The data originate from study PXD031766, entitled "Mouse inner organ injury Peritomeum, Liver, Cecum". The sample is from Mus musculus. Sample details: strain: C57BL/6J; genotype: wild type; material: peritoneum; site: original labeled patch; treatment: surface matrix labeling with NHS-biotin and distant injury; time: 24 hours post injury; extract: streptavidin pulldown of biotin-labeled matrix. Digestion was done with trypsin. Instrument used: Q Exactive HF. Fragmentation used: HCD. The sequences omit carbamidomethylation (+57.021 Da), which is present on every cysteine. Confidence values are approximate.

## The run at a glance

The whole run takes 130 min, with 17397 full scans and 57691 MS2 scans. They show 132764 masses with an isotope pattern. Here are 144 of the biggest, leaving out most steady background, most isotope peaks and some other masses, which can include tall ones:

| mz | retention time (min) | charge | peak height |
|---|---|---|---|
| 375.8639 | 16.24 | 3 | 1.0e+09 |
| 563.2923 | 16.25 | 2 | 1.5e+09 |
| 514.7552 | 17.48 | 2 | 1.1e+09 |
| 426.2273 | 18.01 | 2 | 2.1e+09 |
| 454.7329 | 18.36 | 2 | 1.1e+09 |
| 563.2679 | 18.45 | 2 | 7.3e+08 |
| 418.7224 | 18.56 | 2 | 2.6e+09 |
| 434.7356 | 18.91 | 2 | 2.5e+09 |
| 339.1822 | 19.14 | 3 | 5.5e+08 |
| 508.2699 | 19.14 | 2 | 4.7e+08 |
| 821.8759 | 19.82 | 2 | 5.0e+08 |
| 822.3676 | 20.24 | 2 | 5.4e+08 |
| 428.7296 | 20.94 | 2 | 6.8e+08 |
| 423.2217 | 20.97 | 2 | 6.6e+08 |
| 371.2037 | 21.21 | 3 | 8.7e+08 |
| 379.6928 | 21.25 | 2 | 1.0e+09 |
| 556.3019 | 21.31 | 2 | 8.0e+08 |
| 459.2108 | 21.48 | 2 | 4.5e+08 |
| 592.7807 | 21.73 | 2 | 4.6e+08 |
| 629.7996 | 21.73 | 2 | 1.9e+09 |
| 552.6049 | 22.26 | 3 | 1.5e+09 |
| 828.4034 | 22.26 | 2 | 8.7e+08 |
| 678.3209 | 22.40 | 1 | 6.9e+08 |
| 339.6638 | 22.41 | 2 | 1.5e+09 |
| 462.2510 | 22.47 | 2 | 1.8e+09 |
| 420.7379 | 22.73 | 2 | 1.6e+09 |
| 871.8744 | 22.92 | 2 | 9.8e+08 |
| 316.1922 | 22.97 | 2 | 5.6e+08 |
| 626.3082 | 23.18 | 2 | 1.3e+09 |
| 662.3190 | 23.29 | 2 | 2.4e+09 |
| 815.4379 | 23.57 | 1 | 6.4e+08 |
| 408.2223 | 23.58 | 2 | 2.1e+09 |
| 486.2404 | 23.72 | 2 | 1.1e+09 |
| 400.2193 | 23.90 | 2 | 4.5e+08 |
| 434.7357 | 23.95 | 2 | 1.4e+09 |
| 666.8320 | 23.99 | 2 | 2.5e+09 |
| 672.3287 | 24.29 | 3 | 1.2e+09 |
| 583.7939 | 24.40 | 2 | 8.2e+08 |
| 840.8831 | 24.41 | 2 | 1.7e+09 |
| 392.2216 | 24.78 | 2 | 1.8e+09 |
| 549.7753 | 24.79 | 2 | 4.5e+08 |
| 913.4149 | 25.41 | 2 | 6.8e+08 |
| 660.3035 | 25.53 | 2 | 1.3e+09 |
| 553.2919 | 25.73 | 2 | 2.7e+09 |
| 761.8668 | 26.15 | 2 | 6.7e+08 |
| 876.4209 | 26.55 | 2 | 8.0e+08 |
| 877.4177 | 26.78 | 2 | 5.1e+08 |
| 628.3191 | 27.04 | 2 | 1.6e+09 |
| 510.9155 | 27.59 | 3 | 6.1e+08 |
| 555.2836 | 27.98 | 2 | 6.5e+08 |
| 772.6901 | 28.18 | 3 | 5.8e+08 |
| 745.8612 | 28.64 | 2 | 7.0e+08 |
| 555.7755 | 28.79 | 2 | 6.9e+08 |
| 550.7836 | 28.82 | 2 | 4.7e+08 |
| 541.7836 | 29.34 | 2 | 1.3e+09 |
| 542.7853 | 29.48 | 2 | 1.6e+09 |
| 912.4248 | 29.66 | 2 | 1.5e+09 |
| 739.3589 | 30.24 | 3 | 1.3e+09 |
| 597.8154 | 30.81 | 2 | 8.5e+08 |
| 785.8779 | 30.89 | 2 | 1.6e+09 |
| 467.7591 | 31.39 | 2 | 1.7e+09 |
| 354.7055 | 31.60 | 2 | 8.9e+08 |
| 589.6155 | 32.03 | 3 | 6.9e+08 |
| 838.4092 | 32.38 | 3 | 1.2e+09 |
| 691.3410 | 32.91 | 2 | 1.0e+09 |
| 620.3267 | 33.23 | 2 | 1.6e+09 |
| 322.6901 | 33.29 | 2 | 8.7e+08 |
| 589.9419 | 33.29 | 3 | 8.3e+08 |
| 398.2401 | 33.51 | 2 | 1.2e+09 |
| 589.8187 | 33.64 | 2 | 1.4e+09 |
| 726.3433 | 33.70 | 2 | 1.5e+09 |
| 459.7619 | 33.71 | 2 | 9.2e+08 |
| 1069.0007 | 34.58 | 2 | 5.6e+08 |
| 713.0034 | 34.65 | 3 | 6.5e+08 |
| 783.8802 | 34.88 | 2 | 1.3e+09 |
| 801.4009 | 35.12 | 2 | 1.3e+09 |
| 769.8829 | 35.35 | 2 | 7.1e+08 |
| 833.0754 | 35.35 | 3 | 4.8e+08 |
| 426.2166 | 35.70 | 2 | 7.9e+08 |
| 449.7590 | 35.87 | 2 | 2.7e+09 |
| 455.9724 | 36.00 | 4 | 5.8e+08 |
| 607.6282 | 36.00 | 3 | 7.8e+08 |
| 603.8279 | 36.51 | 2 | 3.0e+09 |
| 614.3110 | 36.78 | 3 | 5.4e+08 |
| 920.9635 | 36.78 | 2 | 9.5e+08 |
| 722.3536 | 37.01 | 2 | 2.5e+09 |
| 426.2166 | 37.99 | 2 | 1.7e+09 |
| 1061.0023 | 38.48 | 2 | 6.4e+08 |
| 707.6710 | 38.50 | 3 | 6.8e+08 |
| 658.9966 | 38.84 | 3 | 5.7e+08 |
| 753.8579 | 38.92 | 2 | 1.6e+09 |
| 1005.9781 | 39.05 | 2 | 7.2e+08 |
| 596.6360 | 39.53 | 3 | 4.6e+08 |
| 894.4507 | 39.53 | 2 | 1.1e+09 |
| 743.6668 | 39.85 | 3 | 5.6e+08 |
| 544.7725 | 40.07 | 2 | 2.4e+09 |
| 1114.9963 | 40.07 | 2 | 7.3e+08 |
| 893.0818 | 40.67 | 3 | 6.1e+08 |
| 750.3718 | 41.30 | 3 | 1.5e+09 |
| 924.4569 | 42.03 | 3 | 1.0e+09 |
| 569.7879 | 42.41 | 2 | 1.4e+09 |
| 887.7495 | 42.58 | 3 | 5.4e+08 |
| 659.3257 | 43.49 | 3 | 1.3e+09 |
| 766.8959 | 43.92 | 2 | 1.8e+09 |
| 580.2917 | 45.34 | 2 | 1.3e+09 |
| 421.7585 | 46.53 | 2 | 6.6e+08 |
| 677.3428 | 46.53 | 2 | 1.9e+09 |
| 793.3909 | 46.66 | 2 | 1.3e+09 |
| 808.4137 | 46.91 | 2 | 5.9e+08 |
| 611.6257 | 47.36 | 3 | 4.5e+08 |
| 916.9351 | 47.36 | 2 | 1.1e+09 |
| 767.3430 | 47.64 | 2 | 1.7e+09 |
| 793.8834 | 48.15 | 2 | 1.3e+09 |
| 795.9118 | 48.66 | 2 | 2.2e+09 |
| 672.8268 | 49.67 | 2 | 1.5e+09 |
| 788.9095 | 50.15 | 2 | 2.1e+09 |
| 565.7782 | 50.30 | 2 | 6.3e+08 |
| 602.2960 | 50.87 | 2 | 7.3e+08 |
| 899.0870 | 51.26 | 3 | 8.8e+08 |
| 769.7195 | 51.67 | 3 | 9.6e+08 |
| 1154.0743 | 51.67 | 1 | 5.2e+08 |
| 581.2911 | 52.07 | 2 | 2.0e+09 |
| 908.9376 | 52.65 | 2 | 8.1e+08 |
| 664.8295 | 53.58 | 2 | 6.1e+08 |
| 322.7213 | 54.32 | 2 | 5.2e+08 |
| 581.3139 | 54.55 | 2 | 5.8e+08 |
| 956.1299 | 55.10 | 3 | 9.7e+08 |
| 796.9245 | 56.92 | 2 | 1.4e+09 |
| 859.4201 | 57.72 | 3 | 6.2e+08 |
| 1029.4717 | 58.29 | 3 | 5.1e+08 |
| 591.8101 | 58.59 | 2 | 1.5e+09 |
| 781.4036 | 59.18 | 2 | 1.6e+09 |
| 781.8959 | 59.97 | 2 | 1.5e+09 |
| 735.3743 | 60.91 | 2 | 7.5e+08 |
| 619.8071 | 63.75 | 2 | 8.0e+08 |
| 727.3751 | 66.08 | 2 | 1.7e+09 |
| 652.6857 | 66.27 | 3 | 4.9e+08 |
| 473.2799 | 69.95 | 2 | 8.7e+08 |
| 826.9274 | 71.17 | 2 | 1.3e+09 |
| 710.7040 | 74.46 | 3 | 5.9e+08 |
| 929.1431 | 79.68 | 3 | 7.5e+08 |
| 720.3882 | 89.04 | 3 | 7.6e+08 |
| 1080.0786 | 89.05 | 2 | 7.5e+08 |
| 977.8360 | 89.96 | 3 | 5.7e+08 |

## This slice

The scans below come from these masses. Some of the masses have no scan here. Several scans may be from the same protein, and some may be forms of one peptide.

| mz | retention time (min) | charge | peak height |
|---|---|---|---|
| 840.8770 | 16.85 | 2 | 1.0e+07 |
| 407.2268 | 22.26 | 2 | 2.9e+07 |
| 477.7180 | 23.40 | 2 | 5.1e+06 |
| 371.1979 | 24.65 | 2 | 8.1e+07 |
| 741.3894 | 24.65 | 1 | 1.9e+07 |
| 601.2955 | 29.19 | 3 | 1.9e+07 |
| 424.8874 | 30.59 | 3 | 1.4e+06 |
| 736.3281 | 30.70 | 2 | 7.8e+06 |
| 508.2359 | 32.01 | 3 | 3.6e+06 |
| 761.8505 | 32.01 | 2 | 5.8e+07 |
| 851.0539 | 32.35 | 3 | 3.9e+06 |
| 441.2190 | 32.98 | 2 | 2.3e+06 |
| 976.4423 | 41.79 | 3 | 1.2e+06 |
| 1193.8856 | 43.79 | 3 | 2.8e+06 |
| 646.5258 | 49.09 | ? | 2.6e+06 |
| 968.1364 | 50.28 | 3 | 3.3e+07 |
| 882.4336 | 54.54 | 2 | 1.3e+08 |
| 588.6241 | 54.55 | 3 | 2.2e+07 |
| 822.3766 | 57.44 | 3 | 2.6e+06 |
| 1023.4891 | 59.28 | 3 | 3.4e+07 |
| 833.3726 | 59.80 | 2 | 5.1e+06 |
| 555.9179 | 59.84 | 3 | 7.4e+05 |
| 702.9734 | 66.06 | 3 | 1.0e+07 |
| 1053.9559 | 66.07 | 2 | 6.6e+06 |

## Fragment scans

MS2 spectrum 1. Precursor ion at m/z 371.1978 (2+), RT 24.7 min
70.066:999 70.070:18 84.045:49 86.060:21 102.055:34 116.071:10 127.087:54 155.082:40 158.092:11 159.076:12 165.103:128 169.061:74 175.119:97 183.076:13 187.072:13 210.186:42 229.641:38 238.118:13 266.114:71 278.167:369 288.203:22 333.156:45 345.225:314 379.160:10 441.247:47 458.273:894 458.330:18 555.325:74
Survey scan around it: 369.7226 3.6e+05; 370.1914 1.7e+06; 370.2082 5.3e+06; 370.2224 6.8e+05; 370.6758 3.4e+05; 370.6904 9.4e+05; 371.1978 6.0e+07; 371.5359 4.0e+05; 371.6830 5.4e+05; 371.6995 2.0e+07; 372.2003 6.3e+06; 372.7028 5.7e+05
Proposed peptides:
  EGPP(ox)GLR, probability 90%
Assignments:
70.066 imm(P)
84.045 imm(E-H2O)
102.055 a1
127.087 int(GP-CO)
155.082 int(GP)
158.092 y1-NH3
159.076 a2
169.061 b2-H2O
175.119 y1
187.072 b2
229.641 y4 2+
266.114 b3-H2O
278.167 y5 2+
288.203 y2
345.225 y3
379.160 b4-H2O
441.247 y4-NH3
458.273 y4
555.325 y5

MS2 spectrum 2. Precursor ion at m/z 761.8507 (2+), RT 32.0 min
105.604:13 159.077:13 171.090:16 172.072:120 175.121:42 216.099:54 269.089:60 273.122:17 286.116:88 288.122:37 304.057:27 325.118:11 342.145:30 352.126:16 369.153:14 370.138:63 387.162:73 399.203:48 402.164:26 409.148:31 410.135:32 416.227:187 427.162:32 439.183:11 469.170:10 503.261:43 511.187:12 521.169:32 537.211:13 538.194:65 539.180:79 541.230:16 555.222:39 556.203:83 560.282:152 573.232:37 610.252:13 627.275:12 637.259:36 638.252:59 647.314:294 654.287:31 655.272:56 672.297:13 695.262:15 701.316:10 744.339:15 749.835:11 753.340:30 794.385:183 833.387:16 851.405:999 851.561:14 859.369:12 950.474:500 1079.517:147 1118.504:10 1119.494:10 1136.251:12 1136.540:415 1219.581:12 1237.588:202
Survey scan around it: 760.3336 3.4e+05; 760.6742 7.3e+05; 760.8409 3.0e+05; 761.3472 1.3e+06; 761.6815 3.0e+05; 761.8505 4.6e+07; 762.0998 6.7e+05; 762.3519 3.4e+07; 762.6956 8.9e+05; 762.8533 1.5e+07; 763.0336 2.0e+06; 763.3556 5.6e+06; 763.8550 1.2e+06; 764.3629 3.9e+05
Proposed peptides:
  NGNTGEVGFSGSP(ox)GAR, probability 70%
Assignments:
159.077 int(TG)
172.072 b2
175.121 y1
216.099 int(NT)
269.089 b3-NH3
273.122 int(GNT)
286.116 b3
288.122 int(TGE)
369.153 b4-H2O
370.138 b4-NH3
387.162 b4
399.203 y4-NH3
402.164 int(NTGE)
416.227 y4
427.162 b5-NH3
503.261 y5
555.222 b6-H2O
556.203 b6-NH3
560.282 y6
573.232 b6
647.314 y7
654.287 b7-H2O
655.272 b7-NH3
672.297 b7
753.340 prec-NH3 2+
794.385 y8
833.387 y9-H2O
851.405 y9
859.369 b9-NH3
950.474 y10
1079.517 y11
1136.540 y12
1219.581 y13-H2O
1237.588 y13

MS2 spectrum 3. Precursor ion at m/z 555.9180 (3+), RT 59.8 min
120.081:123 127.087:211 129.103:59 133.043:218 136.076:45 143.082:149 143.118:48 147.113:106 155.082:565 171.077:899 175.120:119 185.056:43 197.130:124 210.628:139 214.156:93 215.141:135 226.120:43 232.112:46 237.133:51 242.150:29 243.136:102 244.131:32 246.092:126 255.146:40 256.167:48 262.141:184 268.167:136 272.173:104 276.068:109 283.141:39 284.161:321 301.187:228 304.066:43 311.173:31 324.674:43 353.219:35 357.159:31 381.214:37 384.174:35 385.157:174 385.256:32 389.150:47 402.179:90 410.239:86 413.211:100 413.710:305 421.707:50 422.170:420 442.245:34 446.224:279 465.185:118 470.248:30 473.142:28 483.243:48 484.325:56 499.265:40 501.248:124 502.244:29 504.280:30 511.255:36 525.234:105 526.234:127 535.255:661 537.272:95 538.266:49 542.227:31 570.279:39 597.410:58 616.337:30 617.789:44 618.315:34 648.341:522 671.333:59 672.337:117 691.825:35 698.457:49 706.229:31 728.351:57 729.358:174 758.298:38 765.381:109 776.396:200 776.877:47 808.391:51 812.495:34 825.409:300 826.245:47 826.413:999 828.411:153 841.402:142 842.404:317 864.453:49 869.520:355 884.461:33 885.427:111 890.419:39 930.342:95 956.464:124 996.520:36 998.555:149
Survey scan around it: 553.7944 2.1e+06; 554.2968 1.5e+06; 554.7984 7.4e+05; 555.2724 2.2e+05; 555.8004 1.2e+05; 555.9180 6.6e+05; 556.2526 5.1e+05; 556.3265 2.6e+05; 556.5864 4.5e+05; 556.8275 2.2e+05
Proposed peptides:
  QICVCDNGAILCDK, probability 99%
Assignments:
129.103 y1-H2O
133.043 imm(C(cam))
147.113 y1
214.156 a2
242.150 b2
244.131 y2-H2O
262.141 y2
324.674 y5 2+
384.174 b3-H2O
385.157 b3-NH3
389.150 int(LCD)
402.179 b3
422.170 y3
483.243 b4-H2O
501.248 b4
535.255 y4
648.341 y5
758.298 b6-H2O
776.396 y7
930.342 b8-NH3

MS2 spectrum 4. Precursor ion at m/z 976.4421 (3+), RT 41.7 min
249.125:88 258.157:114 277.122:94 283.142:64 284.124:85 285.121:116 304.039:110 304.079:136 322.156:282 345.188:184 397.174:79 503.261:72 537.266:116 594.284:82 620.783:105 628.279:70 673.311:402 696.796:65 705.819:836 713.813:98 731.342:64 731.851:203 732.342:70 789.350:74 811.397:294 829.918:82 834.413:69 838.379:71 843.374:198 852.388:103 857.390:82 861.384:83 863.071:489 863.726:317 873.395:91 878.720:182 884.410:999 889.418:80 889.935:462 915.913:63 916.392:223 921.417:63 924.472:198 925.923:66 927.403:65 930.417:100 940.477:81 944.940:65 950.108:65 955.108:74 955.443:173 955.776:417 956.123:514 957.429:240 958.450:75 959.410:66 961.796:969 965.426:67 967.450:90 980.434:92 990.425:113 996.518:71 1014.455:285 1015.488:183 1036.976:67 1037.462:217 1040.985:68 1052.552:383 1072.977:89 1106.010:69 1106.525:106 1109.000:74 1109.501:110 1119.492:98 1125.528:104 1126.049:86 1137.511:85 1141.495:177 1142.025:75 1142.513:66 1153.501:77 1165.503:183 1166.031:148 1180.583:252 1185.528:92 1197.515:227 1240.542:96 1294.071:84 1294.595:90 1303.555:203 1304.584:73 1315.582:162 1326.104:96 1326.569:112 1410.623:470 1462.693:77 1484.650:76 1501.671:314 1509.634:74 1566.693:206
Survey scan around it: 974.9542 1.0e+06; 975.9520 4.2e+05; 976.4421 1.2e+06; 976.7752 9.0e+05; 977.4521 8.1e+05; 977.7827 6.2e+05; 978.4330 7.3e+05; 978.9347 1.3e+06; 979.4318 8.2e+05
Proposed peptides:
  GP(ox)P(ox)GPVGPP(ox)GSNGP(ox)VGEP(ox)GPEGPAGNDGTP(ox)GR, probability 35%
Assignments:
284.124 b3
345.188 y3
503.261 y5
537.266 b6
594.284 b7
620.783 y13 2+
705.819 y15 2+
732.342 y7
789.350 y8
843.374 y9-NH3
930.417 b11-H2O
957.429 y10
990.425 y21 2+
1014.455 y11
1119.492 b13
1240.542 y13
1294.071 y28 2+
1410.623 y15

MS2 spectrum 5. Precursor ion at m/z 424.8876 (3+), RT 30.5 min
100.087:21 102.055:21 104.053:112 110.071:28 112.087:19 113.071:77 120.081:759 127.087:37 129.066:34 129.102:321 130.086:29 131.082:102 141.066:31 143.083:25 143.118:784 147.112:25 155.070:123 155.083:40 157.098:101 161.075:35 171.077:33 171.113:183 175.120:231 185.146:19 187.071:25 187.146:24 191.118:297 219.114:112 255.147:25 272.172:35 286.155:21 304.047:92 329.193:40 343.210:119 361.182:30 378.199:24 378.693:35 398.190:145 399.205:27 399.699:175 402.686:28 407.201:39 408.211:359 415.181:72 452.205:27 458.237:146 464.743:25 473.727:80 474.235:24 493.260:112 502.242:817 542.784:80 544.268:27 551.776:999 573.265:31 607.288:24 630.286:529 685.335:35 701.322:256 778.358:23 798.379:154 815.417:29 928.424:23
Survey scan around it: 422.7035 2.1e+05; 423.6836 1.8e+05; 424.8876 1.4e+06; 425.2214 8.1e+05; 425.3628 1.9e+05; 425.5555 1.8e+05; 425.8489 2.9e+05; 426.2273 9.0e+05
Proposed peptides:
  GIVGMP(ox)GQRGER, probability 75%
Assignments:
102.055 imm(E)
104.053 imm(M)
112.087 imm(R-NH3)
129.102 int(VG-CO)
143.083 int(P(ox)G-CO)
143.118 a2
157.098 int(VG)
171.077 int(P(ox)G)
171.113 b2
175.120 y1
187.071 int(GE)
286.155 y2-H2O
361.182 y3
399.205 y7-H2O 2+
399.699 y7-NH3 2+
408.211 y7 2+
458.237 b5
473.727 y8 2+
502.242 y9 2+
551.776 y10 2+
685.335 y6-NH3
798.379 y7-NH3
815.417 y7

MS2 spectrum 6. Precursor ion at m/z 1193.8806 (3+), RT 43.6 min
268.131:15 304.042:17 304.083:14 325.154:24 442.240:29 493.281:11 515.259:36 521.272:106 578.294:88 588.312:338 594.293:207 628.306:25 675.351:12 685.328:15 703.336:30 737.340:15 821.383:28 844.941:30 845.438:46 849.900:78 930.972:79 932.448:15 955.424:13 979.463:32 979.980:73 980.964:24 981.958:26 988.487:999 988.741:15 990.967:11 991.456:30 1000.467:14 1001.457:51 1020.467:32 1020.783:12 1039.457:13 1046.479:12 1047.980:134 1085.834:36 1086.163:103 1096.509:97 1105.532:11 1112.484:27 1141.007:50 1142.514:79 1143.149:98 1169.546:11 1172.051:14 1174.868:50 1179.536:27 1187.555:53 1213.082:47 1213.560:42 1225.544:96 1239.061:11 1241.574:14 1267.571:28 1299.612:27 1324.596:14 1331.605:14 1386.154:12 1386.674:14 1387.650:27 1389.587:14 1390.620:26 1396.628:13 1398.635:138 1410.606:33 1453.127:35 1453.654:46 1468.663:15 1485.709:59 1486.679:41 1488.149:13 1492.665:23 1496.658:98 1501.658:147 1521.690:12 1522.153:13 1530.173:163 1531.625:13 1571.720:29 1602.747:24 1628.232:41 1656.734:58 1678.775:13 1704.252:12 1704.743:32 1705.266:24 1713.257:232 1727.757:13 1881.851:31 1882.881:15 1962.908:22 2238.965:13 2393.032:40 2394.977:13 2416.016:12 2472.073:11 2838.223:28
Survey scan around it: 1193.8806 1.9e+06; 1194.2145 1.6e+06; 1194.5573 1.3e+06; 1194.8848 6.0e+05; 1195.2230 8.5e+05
Proposed peptides:
  GPP(ox)GPVGPP(ox)GSNGPVGEP(ox)GPEGPAGNDGTP(ox)GRDGAVGER, probability 70%
Assignments:
268.131 b3
325.154 b4
442.240 y4-H2O
515.259 y10 2+
521.272 b6
578.294 b7
588.312 y6
594.293 y12 2+
675.351 b8
685.328 y7-H2O
703.336 y7
737.340 y15 2+
821.383 y17 2+
849.900 y18 2+
932.448 b11
991.456 y21 2+
1039.457 y22-NH3 2+
1046.479 b12
1047.980 y22 2+
1112.484 y23 2+
1141.007 y24 2+
1169.546 y12-H2O
1174.868 y38 3+
1187.555 y12
1239.061 y26 2+
1267.571 y27 2+
1299.612 b15
1324.596 y28 2+
1396.628 y30 2+
1398.635 y14-H2O
1453.127 y31 2+
1468.663 b17-NH3
1485.709 b17
1488.149 b33-NH3 2+
1492.665 y32-H2O 2+
1496.658 b33 2+
1501.658 y32 2+
1521.690 y33-NH3 2+
1530.173 y33 2+
1628.232 y35 2+
1656.734 y36 2+
1704.252 y37-H2O 2+
1704.743 y37-NH3 2+
1713.257 y37 2+
1881.851 b21
2393.032 b27

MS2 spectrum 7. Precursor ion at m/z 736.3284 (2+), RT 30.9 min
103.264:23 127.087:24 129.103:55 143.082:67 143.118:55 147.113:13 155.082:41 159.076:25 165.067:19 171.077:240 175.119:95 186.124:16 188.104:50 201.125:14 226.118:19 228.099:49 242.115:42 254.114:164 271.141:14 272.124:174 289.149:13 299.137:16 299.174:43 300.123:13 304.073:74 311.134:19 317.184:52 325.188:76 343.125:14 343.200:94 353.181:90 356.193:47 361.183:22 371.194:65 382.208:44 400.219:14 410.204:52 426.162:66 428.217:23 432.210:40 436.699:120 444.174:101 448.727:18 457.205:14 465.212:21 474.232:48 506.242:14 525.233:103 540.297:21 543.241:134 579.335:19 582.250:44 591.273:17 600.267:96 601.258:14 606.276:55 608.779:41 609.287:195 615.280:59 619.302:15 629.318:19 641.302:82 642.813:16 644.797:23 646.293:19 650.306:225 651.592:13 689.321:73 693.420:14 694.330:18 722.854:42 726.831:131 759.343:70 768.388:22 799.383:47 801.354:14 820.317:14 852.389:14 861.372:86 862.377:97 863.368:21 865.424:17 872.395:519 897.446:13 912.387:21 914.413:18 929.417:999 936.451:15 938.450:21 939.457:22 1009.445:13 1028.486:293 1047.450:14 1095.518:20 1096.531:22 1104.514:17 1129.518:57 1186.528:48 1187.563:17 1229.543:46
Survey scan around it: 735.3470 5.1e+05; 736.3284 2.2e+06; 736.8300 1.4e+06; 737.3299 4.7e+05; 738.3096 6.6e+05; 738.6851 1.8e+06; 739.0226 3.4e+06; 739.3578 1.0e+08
Proposed peptides:
  GDP(ox)GTVGP(ox)P(ox)GPMGER, probability 70%
Assignments:
127.087 int(GP-CO)
143.082 int(P(ox)G-CO)
155.082 int(GP)
159.076 int(GT)
171.077 int(P(ox)G)
175.119 y1
201.125 int(TV)
254.114 int(P(ox)GT-H2O)
272.124 int(P(ox)GT)
343.125 b4
361.183 y3
371.194 int(P(ox)GTV)
426.162 b5-H2O
428.217 int(P(ox)GTVG)
436.699 y8 2+
444.174 b5
465.212 y9 2+
525.233 b6-H2O
543.241 b6
582.250 b7-H2O
600.267 b7
641.302 y13-H2O 2+
646.293 y6
650.306 y13 2+
759.343 y7
872.395 y8
912.387 y9-NH3
929.417 y9
1028.486 y10

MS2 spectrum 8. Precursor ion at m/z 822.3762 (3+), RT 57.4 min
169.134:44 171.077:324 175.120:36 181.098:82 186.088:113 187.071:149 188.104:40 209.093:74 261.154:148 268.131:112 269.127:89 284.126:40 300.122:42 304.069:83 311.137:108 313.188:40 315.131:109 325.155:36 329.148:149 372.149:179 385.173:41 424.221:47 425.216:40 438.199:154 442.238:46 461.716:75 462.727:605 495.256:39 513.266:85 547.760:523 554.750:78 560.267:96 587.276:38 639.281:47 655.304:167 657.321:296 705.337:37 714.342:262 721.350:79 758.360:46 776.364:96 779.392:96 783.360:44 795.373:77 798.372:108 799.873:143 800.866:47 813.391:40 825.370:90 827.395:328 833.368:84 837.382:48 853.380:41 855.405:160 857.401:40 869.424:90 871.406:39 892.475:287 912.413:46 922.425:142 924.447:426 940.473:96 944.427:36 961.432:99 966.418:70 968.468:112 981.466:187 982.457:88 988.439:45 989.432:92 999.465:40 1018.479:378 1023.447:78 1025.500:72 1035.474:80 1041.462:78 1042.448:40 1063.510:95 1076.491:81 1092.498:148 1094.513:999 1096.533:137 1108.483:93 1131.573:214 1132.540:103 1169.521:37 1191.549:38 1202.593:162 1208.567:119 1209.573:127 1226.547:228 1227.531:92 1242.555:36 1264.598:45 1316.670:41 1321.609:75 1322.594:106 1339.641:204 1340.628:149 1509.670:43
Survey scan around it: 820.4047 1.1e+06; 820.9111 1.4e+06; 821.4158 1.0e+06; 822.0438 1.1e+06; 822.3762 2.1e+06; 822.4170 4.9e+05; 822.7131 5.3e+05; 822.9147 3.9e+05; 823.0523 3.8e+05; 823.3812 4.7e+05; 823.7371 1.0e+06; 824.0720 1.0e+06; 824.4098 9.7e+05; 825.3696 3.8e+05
Proposed peptides: unknown

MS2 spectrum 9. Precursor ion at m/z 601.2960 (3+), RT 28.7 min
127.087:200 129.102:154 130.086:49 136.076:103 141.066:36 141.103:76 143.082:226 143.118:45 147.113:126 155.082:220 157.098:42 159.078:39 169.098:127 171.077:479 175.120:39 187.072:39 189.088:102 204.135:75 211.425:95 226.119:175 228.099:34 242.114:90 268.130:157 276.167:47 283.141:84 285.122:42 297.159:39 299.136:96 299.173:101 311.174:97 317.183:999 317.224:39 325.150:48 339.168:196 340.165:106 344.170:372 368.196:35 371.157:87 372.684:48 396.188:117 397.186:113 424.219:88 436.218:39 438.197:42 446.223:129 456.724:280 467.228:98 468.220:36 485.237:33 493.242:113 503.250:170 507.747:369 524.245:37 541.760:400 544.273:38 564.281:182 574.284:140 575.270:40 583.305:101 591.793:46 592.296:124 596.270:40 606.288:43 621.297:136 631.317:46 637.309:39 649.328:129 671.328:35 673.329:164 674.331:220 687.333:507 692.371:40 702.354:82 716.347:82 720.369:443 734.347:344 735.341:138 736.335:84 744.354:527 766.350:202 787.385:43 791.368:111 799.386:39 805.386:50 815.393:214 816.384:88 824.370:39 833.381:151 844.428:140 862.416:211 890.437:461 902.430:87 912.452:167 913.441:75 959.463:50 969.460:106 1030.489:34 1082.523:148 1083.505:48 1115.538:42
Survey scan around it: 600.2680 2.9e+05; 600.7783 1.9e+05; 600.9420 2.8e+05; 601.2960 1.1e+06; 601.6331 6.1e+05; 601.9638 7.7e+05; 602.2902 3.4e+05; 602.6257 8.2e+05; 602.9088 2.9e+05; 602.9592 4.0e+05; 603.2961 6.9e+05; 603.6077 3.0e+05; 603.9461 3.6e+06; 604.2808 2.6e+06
Proposed peptides:
  VGPP(ox)GPAGAP(ox)GPAGP(ox)AGEP(ox)GK, probability 65%
Assignments:
127.087 int(GP-CO)
129.102 a2
130.086 y1-NH3
141.103 int(PA-CO)
143.082 int(P(ox)G-CO)
147.113 y1
155.082 int(GP)
157.098 b2
159.078 int(GE-CO)
169.098 int(PA)
171.077 int(P(ox)G)
187.072 int(GE)
204.135 y2
226.119 int(GPA)
242.114 int(GAP(ox))
268.130 int(GPP(ox))
283.141 int(GPAG)
299.136 int(GAP(ox)G)
299.173 y3-H2O
317.183 y3
325.150 int(GPP(ox)G)
339.168 int(P(ox)GPA)
344.170 y7 2+
371.157 int(P(ox)AGE)
372.684 y8 2+
396.188 int(P(ox)GPAG)
424.219 b5
436.218 int(PP(ox)GPA)
446.223 y4
456.724 y10 2+
467.228 int(P(ox)GPAGA)
485.237 y11 2+
493.242 int(PP(ox)GPAG)
503.250 y5
541.760 y12 2+
574.284 y6
631.317 b8-H2O
649.328 b8
687.333 y7
692.371 a9
702.354 b9-H2O
720.369 b9
744.354 y8
766.350 y18-NH3 2+
815.393 y9
890.437 b11
912.452 y10
969.460 y11
1082.523 y12
1115.538 b14

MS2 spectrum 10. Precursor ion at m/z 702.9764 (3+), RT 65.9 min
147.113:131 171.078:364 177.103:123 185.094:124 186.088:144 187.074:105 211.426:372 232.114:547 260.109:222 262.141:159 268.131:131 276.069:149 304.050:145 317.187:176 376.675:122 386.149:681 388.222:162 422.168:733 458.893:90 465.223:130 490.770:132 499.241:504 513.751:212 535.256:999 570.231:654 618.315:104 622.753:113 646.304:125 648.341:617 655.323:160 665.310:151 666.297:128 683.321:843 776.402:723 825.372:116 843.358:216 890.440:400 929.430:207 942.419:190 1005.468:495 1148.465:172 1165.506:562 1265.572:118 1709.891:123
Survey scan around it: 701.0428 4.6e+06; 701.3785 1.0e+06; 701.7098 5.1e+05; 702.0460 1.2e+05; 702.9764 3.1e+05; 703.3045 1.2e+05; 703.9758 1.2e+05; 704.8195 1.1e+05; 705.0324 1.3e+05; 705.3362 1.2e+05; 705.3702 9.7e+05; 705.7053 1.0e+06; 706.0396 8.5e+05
Against scan 3, this peptide measures about 441.18 Da heavier. Shared peaks include scan 3's y1, y2, y3, y4, y5 and y7. Shifted by that mass: that scan's b2 to 683.321 (b6 here), b3 to 843.358 (b7 here), b4 to 942.419 (b8 here).
Proposed peptides:
  PSPCQICVCDNGAILCDK, probability 99%
Assignments:
147.113 y1
185.094 b2
232.114 int(CV-CO)
260.109 int(CV)
262.141 y2
268.131 y4 2+
386.149 int(PCQ)
422.168 y3
535.256 y4
570.231 b5
648.341 y5
655.323 a6
665.310 b6-H2O
666.297 b6-NH3
683.321 b6
776.402 y7
843.358 b7
890.440 y8
942.419 b8
1005.468 y9
1148.465 y10-NH3
1165.506 y10

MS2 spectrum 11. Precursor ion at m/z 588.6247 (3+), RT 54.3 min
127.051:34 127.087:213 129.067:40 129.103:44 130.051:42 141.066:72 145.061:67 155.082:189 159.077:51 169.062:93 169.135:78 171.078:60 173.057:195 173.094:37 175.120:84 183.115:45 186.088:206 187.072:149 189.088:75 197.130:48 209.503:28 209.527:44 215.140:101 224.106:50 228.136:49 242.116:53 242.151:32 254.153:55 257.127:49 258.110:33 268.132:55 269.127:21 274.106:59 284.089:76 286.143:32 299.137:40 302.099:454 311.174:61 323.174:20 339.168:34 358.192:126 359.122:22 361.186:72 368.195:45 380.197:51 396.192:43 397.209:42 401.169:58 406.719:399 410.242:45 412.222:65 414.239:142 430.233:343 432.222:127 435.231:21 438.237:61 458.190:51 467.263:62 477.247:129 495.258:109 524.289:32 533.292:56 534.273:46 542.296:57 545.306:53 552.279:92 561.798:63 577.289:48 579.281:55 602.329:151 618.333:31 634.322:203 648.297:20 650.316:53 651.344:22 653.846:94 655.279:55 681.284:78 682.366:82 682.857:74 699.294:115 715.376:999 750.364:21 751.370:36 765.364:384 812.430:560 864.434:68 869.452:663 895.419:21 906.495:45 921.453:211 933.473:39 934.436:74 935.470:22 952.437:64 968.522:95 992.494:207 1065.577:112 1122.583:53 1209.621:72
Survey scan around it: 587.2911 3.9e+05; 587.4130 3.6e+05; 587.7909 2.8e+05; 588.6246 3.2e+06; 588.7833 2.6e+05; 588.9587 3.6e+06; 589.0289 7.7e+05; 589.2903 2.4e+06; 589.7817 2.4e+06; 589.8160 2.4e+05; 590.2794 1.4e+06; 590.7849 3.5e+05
Proposed peptides:
  DGEVGPSGPVGPP(ox)GLAGER, probability 90%
Assignments:
127.087 int(GP-CO)
129.067 int(AG)
145.061 a2
155.082 int(GP)
159.077 int(GE-CO)
169.062 int(GE-H2O)
169.135 int(PV-CO)
171.078 int(P(ox)G)
173.057 b2
175.120 y1
187.072 int(GE)
197.130 int(PV)
224.106 int(GPS-H2O)
242.116 int(GPS)
242.151 int(GLA)
254.153 int(VGP)
258.110 int(AGE)
268.132 int(GPP(ox))
274.106 a3
284.089 b3-H2O
286.143 int(GEV)
299.137 int(GPSG)
302.099 b3
311.174 int(GPVG)
339.168 int(PSGP)
358.192 y7 2+
361.186 y3
401.169 b4
406.719 y8 2+
412.222 int(P(ox)GLAG)
432.222 y4
435.231 y9 2+
438.237 int(PSGPV)
458.190 b5
495.258 int(PSGPVG)
524.289 y11-H2O 2+
533.292 y11 2+
545.306 y5
561.798 y12 2+
602.329 y6
653.846 y14 2+
681.284 b8-H2O
699.294 b8
715.376 y7
812.430 y8
869.452 y9
895.419 b10
934.436 b11-H2O
952.437 b11
968.522 y10
1065.577 y11
1209.621 y13

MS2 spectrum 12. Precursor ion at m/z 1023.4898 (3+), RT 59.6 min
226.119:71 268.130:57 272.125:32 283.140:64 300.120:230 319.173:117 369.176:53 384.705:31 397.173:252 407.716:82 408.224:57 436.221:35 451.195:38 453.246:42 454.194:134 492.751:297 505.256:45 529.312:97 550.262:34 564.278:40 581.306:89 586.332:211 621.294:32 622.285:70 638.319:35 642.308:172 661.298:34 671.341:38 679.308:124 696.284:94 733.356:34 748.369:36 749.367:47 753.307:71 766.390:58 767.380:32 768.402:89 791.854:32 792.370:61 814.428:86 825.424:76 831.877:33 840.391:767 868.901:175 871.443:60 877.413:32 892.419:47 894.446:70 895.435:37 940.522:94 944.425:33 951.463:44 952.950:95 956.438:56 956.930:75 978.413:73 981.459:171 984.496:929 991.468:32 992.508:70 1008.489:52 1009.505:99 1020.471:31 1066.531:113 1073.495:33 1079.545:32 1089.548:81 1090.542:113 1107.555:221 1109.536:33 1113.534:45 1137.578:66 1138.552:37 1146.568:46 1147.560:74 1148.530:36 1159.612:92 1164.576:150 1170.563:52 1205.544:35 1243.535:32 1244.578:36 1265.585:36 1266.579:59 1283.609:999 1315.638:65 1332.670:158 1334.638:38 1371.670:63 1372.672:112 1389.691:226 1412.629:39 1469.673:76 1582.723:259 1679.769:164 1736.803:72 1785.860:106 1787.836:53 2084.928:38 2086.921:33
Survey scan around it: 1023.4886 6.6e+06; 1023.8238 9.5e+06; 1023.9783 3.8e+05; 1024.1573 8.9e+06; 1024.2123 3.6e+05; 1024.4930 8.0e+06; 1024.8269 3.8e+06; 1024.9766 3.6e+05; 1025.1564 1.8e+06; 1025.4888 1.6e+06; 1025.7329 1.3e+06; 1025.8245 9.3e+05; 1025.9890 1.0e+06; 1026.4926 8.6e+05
Proposed peptides:
  GPQGLQGQQGGVGPAGPP(ox)GEP(ox)GEP(ox)GPMGPIGSR, probability 90%
Assignments:
226.119 int(PQ)
268.130 int(GPP(ox))
283.140 b3
300.120 int(P(ox)GE)
319.173 y3
397.173 int(PP(ox)GE)
407.716 y8 2+
436.221 y9 2+
453.246 b5
492.751 y10 2+
529.312 y5
564.278 b6-NH3
581.306 b6
586.332 y6
621.294 b7-NH3
638.319 b7
642.308 y13 2+
748.369 b8-H2O
749.367 b8-NH3
766.390 b8
791.854 y16 2+
814.428 y8
831.877 y17-NH3 2+
840.391 y17 2+
868.901 y18 2+
871.443 y9
877.413 b9-NH3
894.446 b9
944.425 y20-NH3 2+
951.463 b10
952.950 y20 2+
981.459 y21 2+
984.496 y10
991.468 b11-NH3
1008.489 b11
1089.548 b12-H2O
1090.542 b12-NH3
1107.555 b12
1113.534 y11
1146.568 b13-H2O
1147.560 b13-NH3
1164.576 b13
1170.563 y12
1244.578 y27 2+
1265.585 y13-H2O
1266.579 y13-NH3
1283.609 y13
1315.638 b15-NH3
1332.670 b15
1371.670 b16-H2O
1372.672 b16-NH3
1389.691 b16
1469.673 y15
1582.723 y16
1679.769 y17
1736.803 y18
1785.860 b20

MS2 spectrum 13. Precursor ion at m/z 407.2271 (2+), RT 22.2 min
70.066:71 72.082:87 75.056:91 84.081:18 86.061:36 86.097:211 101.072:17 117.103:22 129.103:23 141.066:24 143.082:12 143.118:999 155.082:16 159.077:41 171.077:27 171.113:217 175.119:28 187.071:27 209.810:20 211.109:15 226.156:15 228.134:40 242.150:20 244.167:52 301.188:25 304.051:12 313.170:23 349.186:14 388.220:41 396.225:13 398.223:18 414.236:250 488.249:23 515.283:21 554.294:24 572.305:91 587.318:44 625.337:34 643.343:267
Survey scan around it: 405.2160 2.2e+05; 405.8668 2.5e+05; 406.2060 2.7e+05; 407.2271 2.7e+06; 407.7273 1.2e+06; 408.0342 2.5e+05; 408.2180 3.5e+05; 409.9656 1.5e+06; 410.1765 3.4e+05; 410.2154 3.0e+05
Proposed peptides:
  GIAGTP(ox)GPK, probability 75%
Assignments:
70.066 imm(P)
84.081 imm(K-NH3)
86.097 imm(L/I)
129.103 y1-H2O
141.066 int(GT-H2O)
143.082 int(P(ox)G-CO)
143.118 a2
155.082 int(GP)
159.077 int(GT)
171.077 int(P(ox)G)
171.113 b2
226.156 y2-H2O
242.150 b3
244.167 y2
301.188 y3
313.170 y7-H2O 2+
396.225 y4-H2O
398.223 prec-H2O 2+
414.236 y4
515.283 y5
554.294 y6-H2O
572.305 y6
625.337 y7-H2O
643.343 y7

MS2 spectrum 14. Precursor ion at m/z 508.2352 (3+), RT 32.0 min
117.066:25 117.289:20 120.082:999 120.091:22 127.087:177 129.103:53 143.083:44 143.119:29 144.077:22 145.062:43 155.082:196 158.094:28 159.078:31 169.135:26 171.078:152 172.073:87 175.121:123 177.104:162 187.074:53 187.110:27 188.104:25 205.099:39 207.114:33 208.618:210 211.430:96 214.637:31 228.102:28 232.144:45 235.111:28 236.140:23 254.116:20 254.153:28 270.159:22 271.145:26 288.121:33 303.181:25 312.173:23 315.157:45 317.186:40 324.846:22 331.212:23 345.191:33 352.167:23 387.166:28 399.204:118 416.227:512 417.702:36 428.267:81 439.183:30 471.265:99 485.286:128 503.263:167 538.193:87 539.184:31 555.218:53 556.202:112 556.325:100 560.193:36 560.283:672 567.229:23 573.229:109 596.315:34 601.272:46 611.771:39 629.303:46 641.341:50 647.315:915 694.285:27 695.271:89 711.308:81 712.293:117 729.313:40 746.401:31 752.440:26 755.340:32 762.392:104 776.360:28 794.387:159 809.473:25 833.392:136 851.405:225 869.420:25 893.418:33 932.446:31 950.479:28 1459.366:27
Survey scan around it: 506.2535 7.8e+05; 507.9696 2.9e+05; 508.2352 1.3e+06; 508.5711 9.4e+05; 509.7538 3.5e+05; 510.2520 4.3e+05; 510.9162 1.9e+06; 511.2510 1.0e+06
Proposed peptides:
  NGNTGEVGFSGSP(ox)GAR, probability 90%
Assignments:
117.066 int(SG-CO)
120.082 imm(F)
143.083 int(P(ox)G-CO)
144.077 a2
145.062 int(SG)
158.094 y1-NH3
159.078 int(TG)
171.078 int(P(ox)G)
172.073 b2
175.121 y1
177.104 int(GF-CO)
187.074 int(GE)
205.099 int(GF)
207.114 int(FS-CO)
208.618 y4 2+
235.111 int(FS)
288.121 int(TGE)
303.181 y3
315.157 y7-H2O 2+
387.166 b4
399.204 y4-NH3
416.227 y4
503.263 y5
555.218 b6-H2O
556.202 b6-NH3
560.283 y6
573.229 b6
629.303 y7-H2O
647.315 y7
711.308 b8-H2O
712.293 b8-NH3
794.387 y8
833.392 y9-H2O
851.405 y9
950.479 y10

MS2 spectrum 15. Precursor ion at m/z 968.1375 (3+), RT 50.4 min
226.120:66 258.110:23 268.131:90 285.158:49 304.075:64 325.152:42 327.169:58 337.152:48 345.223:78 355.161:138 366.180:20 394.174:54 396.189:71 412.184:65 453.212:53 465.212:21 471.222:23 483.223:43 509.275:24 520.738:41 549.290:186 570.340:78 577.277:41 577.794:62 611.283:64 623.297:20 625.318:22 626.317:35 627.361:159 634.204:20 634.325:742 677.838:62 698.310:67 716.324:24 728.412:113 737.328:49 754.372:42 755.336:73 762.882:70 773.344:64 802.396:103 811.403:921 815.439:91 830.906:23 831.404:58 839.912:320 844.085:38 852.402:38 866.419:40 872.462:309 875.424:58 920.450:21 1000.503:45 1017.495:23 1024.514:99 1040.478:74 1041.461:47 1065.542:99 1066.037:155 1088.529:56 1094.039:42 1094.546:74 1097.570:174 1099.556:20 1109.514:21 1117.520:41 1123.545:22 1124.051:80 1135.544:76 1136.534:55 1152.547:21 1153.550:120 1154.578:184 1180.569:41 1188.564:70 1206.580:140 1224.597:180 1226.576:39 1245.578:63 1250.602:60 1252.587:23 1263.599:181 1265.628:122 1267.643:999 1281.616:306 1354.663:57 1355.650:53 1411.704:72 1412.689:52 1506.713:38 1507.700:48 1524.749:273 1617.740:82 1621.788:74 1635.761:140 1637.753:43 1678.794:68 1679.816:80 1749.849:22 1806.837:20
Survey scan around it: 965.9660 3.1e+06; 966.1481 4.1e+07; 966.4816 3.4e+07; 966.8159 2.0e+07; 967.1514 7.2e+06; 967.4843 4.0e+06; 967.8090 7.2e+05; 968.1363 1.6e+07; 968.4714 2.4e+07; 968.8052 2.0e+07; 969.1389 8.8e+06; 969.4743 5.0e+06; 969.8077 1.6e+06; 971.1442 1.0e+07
Proposed peptides:
  GPTGSAGTSGPP(ox)GLAGPP(ox)GSP(ox)GPQGSTGPQGIR, probability 70%
Assignments:
226.120 int(PQ)
258.110 int(P(ox)GS)
268.131 int(GPP(ox))
325.152 int(GPP(ox)G)
345.223 y3
355.161 int(SGPP(ox))
396.189 int(P(ox)GPQ)
453.212 b6-H2O
471.222 b6
509.275 int(PP(ox)GLAG)
549.290 y11 2+
570.340 y5
577.794 y12 2+
611.283 b8-H2O
625.318 y13-H2O 2+
627.361 y6
634.325 y13 2+
677.838 y14 2+
698.310 b9-H2O
716.324 b9
728.412 y7
754.372 y16-NH3 2+
755.336 b10-H2O
762.882 y16 2+
773.344 b10
802.396 y17-H2O 2+
811.403 y17 2+
815.439 y8
830.906 y18-H2O 2+
831.404 y18-NH3 2+
839.912 y18 2+
866.419 y19-H2O 2+
872.462 y9
875.424 y19 2+
1000.503 y10
1040.478 b13
1065.542 y23 2+
1066.037 y23 2+ 13C
1094.039 y24 2+
1094.546 y24 2+ 13C
1097.570 y11
1135.544 b14-H2O
1153.550 b14
1154.578 y12
1206.580 b15-H2O
1224.597 b15
1250.602 y13-NH3
1263.599 b16-H2O
1267.643 y13
1281.616 b16
1354.663 y14
1411.704 y15
1506.713 y16-H2O
1507.700 y16-NH3
1524.749 y16
1617.740 b20-H2O
1621.788 y17
1635.761 b20
1678.794 y18
1749.849 y19

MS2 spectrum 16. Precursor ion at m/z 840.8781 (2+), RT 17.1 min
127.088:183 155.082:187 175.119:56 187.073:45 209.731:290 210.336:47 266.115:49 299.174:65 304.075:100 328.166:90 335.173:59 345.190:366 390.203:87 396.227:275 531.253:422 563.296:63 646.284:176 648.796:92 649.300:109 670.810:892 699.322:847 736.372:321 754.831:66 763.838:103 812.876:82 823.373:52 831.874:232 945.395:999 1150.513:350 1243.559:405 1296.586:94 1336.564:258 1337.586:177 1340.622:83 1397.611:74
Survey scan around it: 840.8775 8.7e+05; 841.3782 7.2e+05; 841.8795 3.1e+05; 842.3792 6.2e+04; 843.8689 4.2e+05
Proposed peptides:
  GPEGPP(ox)GKP(ox)GEDGEP(ox)GR, probability 75%
Assignments:
127.088 a2
155.082 b2
175.119 y1
187.073 int(EG)
266.115 b3-H2O
299.174 int(P(ox)GK)
328.166 y3-NH3
345.190 y3
396.227 int(PP(ox)GK)
531.253 y5
646.284 y6
670.810 y13 2+
699.322 y14 2+
736.372 b8
754.831 y15-H2O 2+
763.838 y15 2+
831.874 prec-H2O 2+
945.395 y9
1150.513 b12
1243.559 y12
1336.564 b14
1340.622 y13
1397.611 y14

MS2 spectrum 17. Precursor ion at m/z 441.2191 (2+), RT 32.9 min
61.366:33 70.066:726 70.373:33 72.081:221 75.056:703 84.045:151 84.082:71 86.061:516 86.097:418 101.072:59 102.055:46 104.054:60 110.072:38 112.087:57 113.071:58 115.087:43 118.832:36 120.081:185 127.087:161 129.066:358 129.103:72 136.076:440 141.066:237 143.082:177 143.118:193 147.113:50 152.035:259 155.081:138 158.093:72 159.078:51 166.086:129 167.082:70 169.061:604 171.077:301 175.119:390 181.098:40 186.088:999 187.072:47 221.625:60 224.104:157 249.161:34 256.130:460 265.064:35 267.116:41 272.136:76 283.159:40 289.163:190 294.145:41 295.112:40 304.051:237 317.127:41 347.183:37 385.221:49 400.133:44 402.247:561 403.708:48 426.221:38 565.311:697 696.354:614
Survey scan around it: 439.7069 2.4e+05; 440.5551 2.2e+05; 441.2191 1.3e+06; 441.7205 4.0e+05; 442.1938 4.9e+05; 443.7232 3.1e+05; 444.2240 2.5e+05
Proposed peptides:
  GQMYLNR, probability 98%
Assignments:
84.045 imm(Q-NH3)
86.097 imm(L/I)
101.072 imm(Q)
104.054 imm(M)
112.087 imm(R-NH3)
136.076 imm(Y)
158.093 a2
169.061 b2-NH3
175.119 y1
186.088 b2
267.116 int(MY-CO)
272.136 y2-NH3
283.159 y4 2+
289.163 y2
295.112 int(MY)
317.127 b3
385.221 y3-NH3
402.247 y3
565.311 y4
696.354 y5

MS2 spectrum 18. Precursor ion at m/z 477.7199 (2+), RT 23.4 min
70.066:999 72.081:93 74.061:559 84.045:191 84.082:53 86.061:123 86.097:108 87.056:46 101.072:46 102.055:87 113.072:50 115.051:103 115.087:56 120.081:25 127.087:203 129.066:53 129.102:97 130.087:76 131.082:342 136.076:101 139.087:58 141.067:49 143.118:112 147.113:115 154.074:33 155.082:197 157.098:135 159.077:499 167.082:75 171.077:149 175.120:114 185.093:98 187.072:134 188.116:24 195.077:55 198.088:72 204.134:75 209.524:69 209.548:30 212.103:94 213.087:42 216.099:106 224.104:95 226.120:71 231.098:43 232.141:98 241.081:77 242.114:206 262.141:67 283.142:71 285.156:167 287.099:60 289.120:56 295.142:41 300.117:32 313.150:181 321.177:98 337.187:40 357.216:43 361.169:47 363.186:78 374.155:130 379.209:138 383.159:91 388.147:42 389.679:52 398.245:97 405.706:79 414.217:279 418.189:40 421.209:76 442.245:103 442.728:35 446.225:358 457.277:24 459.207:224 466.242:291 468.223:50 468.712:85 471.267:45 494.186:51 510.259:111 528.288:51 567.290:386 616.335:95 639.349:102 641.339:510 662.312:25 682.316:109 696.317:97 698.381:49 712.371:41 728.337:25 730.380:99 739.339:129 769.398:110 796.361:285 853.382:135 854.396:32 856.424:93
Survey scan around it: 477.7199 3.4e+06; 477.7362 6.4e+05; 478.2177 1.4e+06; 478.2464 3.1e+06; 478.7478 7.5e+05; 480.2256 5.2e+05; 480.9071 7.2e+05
Proposed peptides:
  TGGGDTSFGR, probability 99%
Assignments:
74.061 a1
120.081 imm(F)
131.082 a2
141.067 b2-H2O
159.077 b2
175.120 y1
198.088 b3-H2O
216.099 b3
232.141 y2
287.099 int(GGGD)
361.169 y7-H2O 2+
379.209 y3
388.147 b5
389.679 y8-H2O 2+
418.189 y9-H2O 2+
466.242 y4
468.712 prec-H2O 2+
567.290 y5
682.316 y6
739.339 y7
796.361 y8
853.382 y9

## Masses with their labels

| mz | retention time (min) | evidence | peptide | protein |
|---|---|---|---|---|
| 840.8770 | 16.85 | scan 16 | GPEGPP(ox)GKP(ox)GEDGEP(ox)GR (uncertain) | Col5a2, if the peptide is right |
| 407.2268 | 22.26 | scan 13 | GIAGTP(ox)GPK (uncertain) | Col5a2, if the peptide is right |
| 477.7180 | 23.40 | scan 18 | TGGGDTSFGR | Col5a2 |
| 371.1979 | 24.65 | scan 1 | EGPP(ox)GLR | Col5a2 |
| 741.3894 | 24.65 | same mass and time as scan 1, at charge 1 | EGPP(ox)GLR | Col5a2 |
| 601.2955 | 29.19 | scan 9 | VGPP(ox)GPAGAP(ox)GPAGP(ox)AGEP(ox)GK (uncertain) | Col5a2, if the peptide is right |
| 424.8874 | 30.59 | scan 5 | GIVGMP(ox)GQRGER (uncertain) | Col5a2, if the peptide is right |
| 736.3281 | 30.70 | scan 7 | GDP(ox)GTVGP(ox)P(ox)GPMGER (uncertain) | Col5a2, if the peptide is right |
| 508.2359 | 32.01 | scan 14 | NGNTGEVGFSGSP(ox)GAR | Col5a2 |
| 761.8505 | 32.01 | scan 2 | NGNTGEVGFSGSP(ox)GAR (uncertain) | Col5a2, if the peptide is right |
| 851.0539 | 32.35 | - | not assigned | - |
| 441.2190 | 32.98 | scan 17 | GQMYLNR | Col5a2 |
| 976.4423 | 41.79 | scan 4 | GP(ox)P(ox)GPVGPP(ox)GSNGP(ox)VGEP(ox)GPEGPAGNDGTP(ox)GR (only a guess) | Col5a2, if the peptide is right |
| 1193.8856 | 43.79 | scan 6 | GPP(ox)GPVGPP(ox)GSNGPVGEP(ox)GPEGPAGNDGTP(ox)GRDGAVGER (uncertain) | Col5a2, if the peptide is right |
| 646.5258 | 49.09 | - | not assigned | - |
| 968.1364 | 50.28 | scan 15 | GPTGSAGTSGPP(ox)GLAGPP(ox)GSP(ox)GPQGSTGPQGIR (uncertain) | Col5a2, if the peptide is right |
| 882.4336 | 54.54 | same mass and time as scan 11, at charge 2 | DGEVGPSGPVGPP(ox)GLAGER | Col5a2 |
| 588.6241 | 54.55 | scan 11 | DGEVGPSGPVGPP(ox)GLAGER | Col5a2 |
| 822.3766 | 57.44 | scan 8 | not assigned | - |
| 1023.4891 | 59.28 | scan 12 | GPQGLQGQQGGVGPAGPP(ox)GEP(ox)GEP(ox)GPMGPIGSR | Col5a2 |
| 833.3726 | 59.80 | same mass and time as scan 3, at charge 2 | QICVCDNGAILCDK | Col5a2 |
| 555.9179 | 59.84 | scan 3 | QICVCDNGAILCDK | Col5a2 |
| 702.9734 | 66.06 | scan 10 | PSPCQICVCDNGAILCDK | Col5a2 |
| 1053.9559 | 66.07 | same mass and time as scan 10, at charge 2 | PSPCQICVCDNGAILCDK | Col5a2 |

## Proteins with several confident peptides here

- Scans 1, 3, 10, 11, 12, 14, 17 and 18: 8 peptides of Collagen alpha-2(V) chain (Col5a2, Q3U962). These scans cover residues 44-50, 55-72, 98-107, 220-252, 270-285, 645-663 and 936-942 of its 1497 residues. Scans 2, 4, 5, 6, 7, 9, 13, 15 and 16 may belong here too.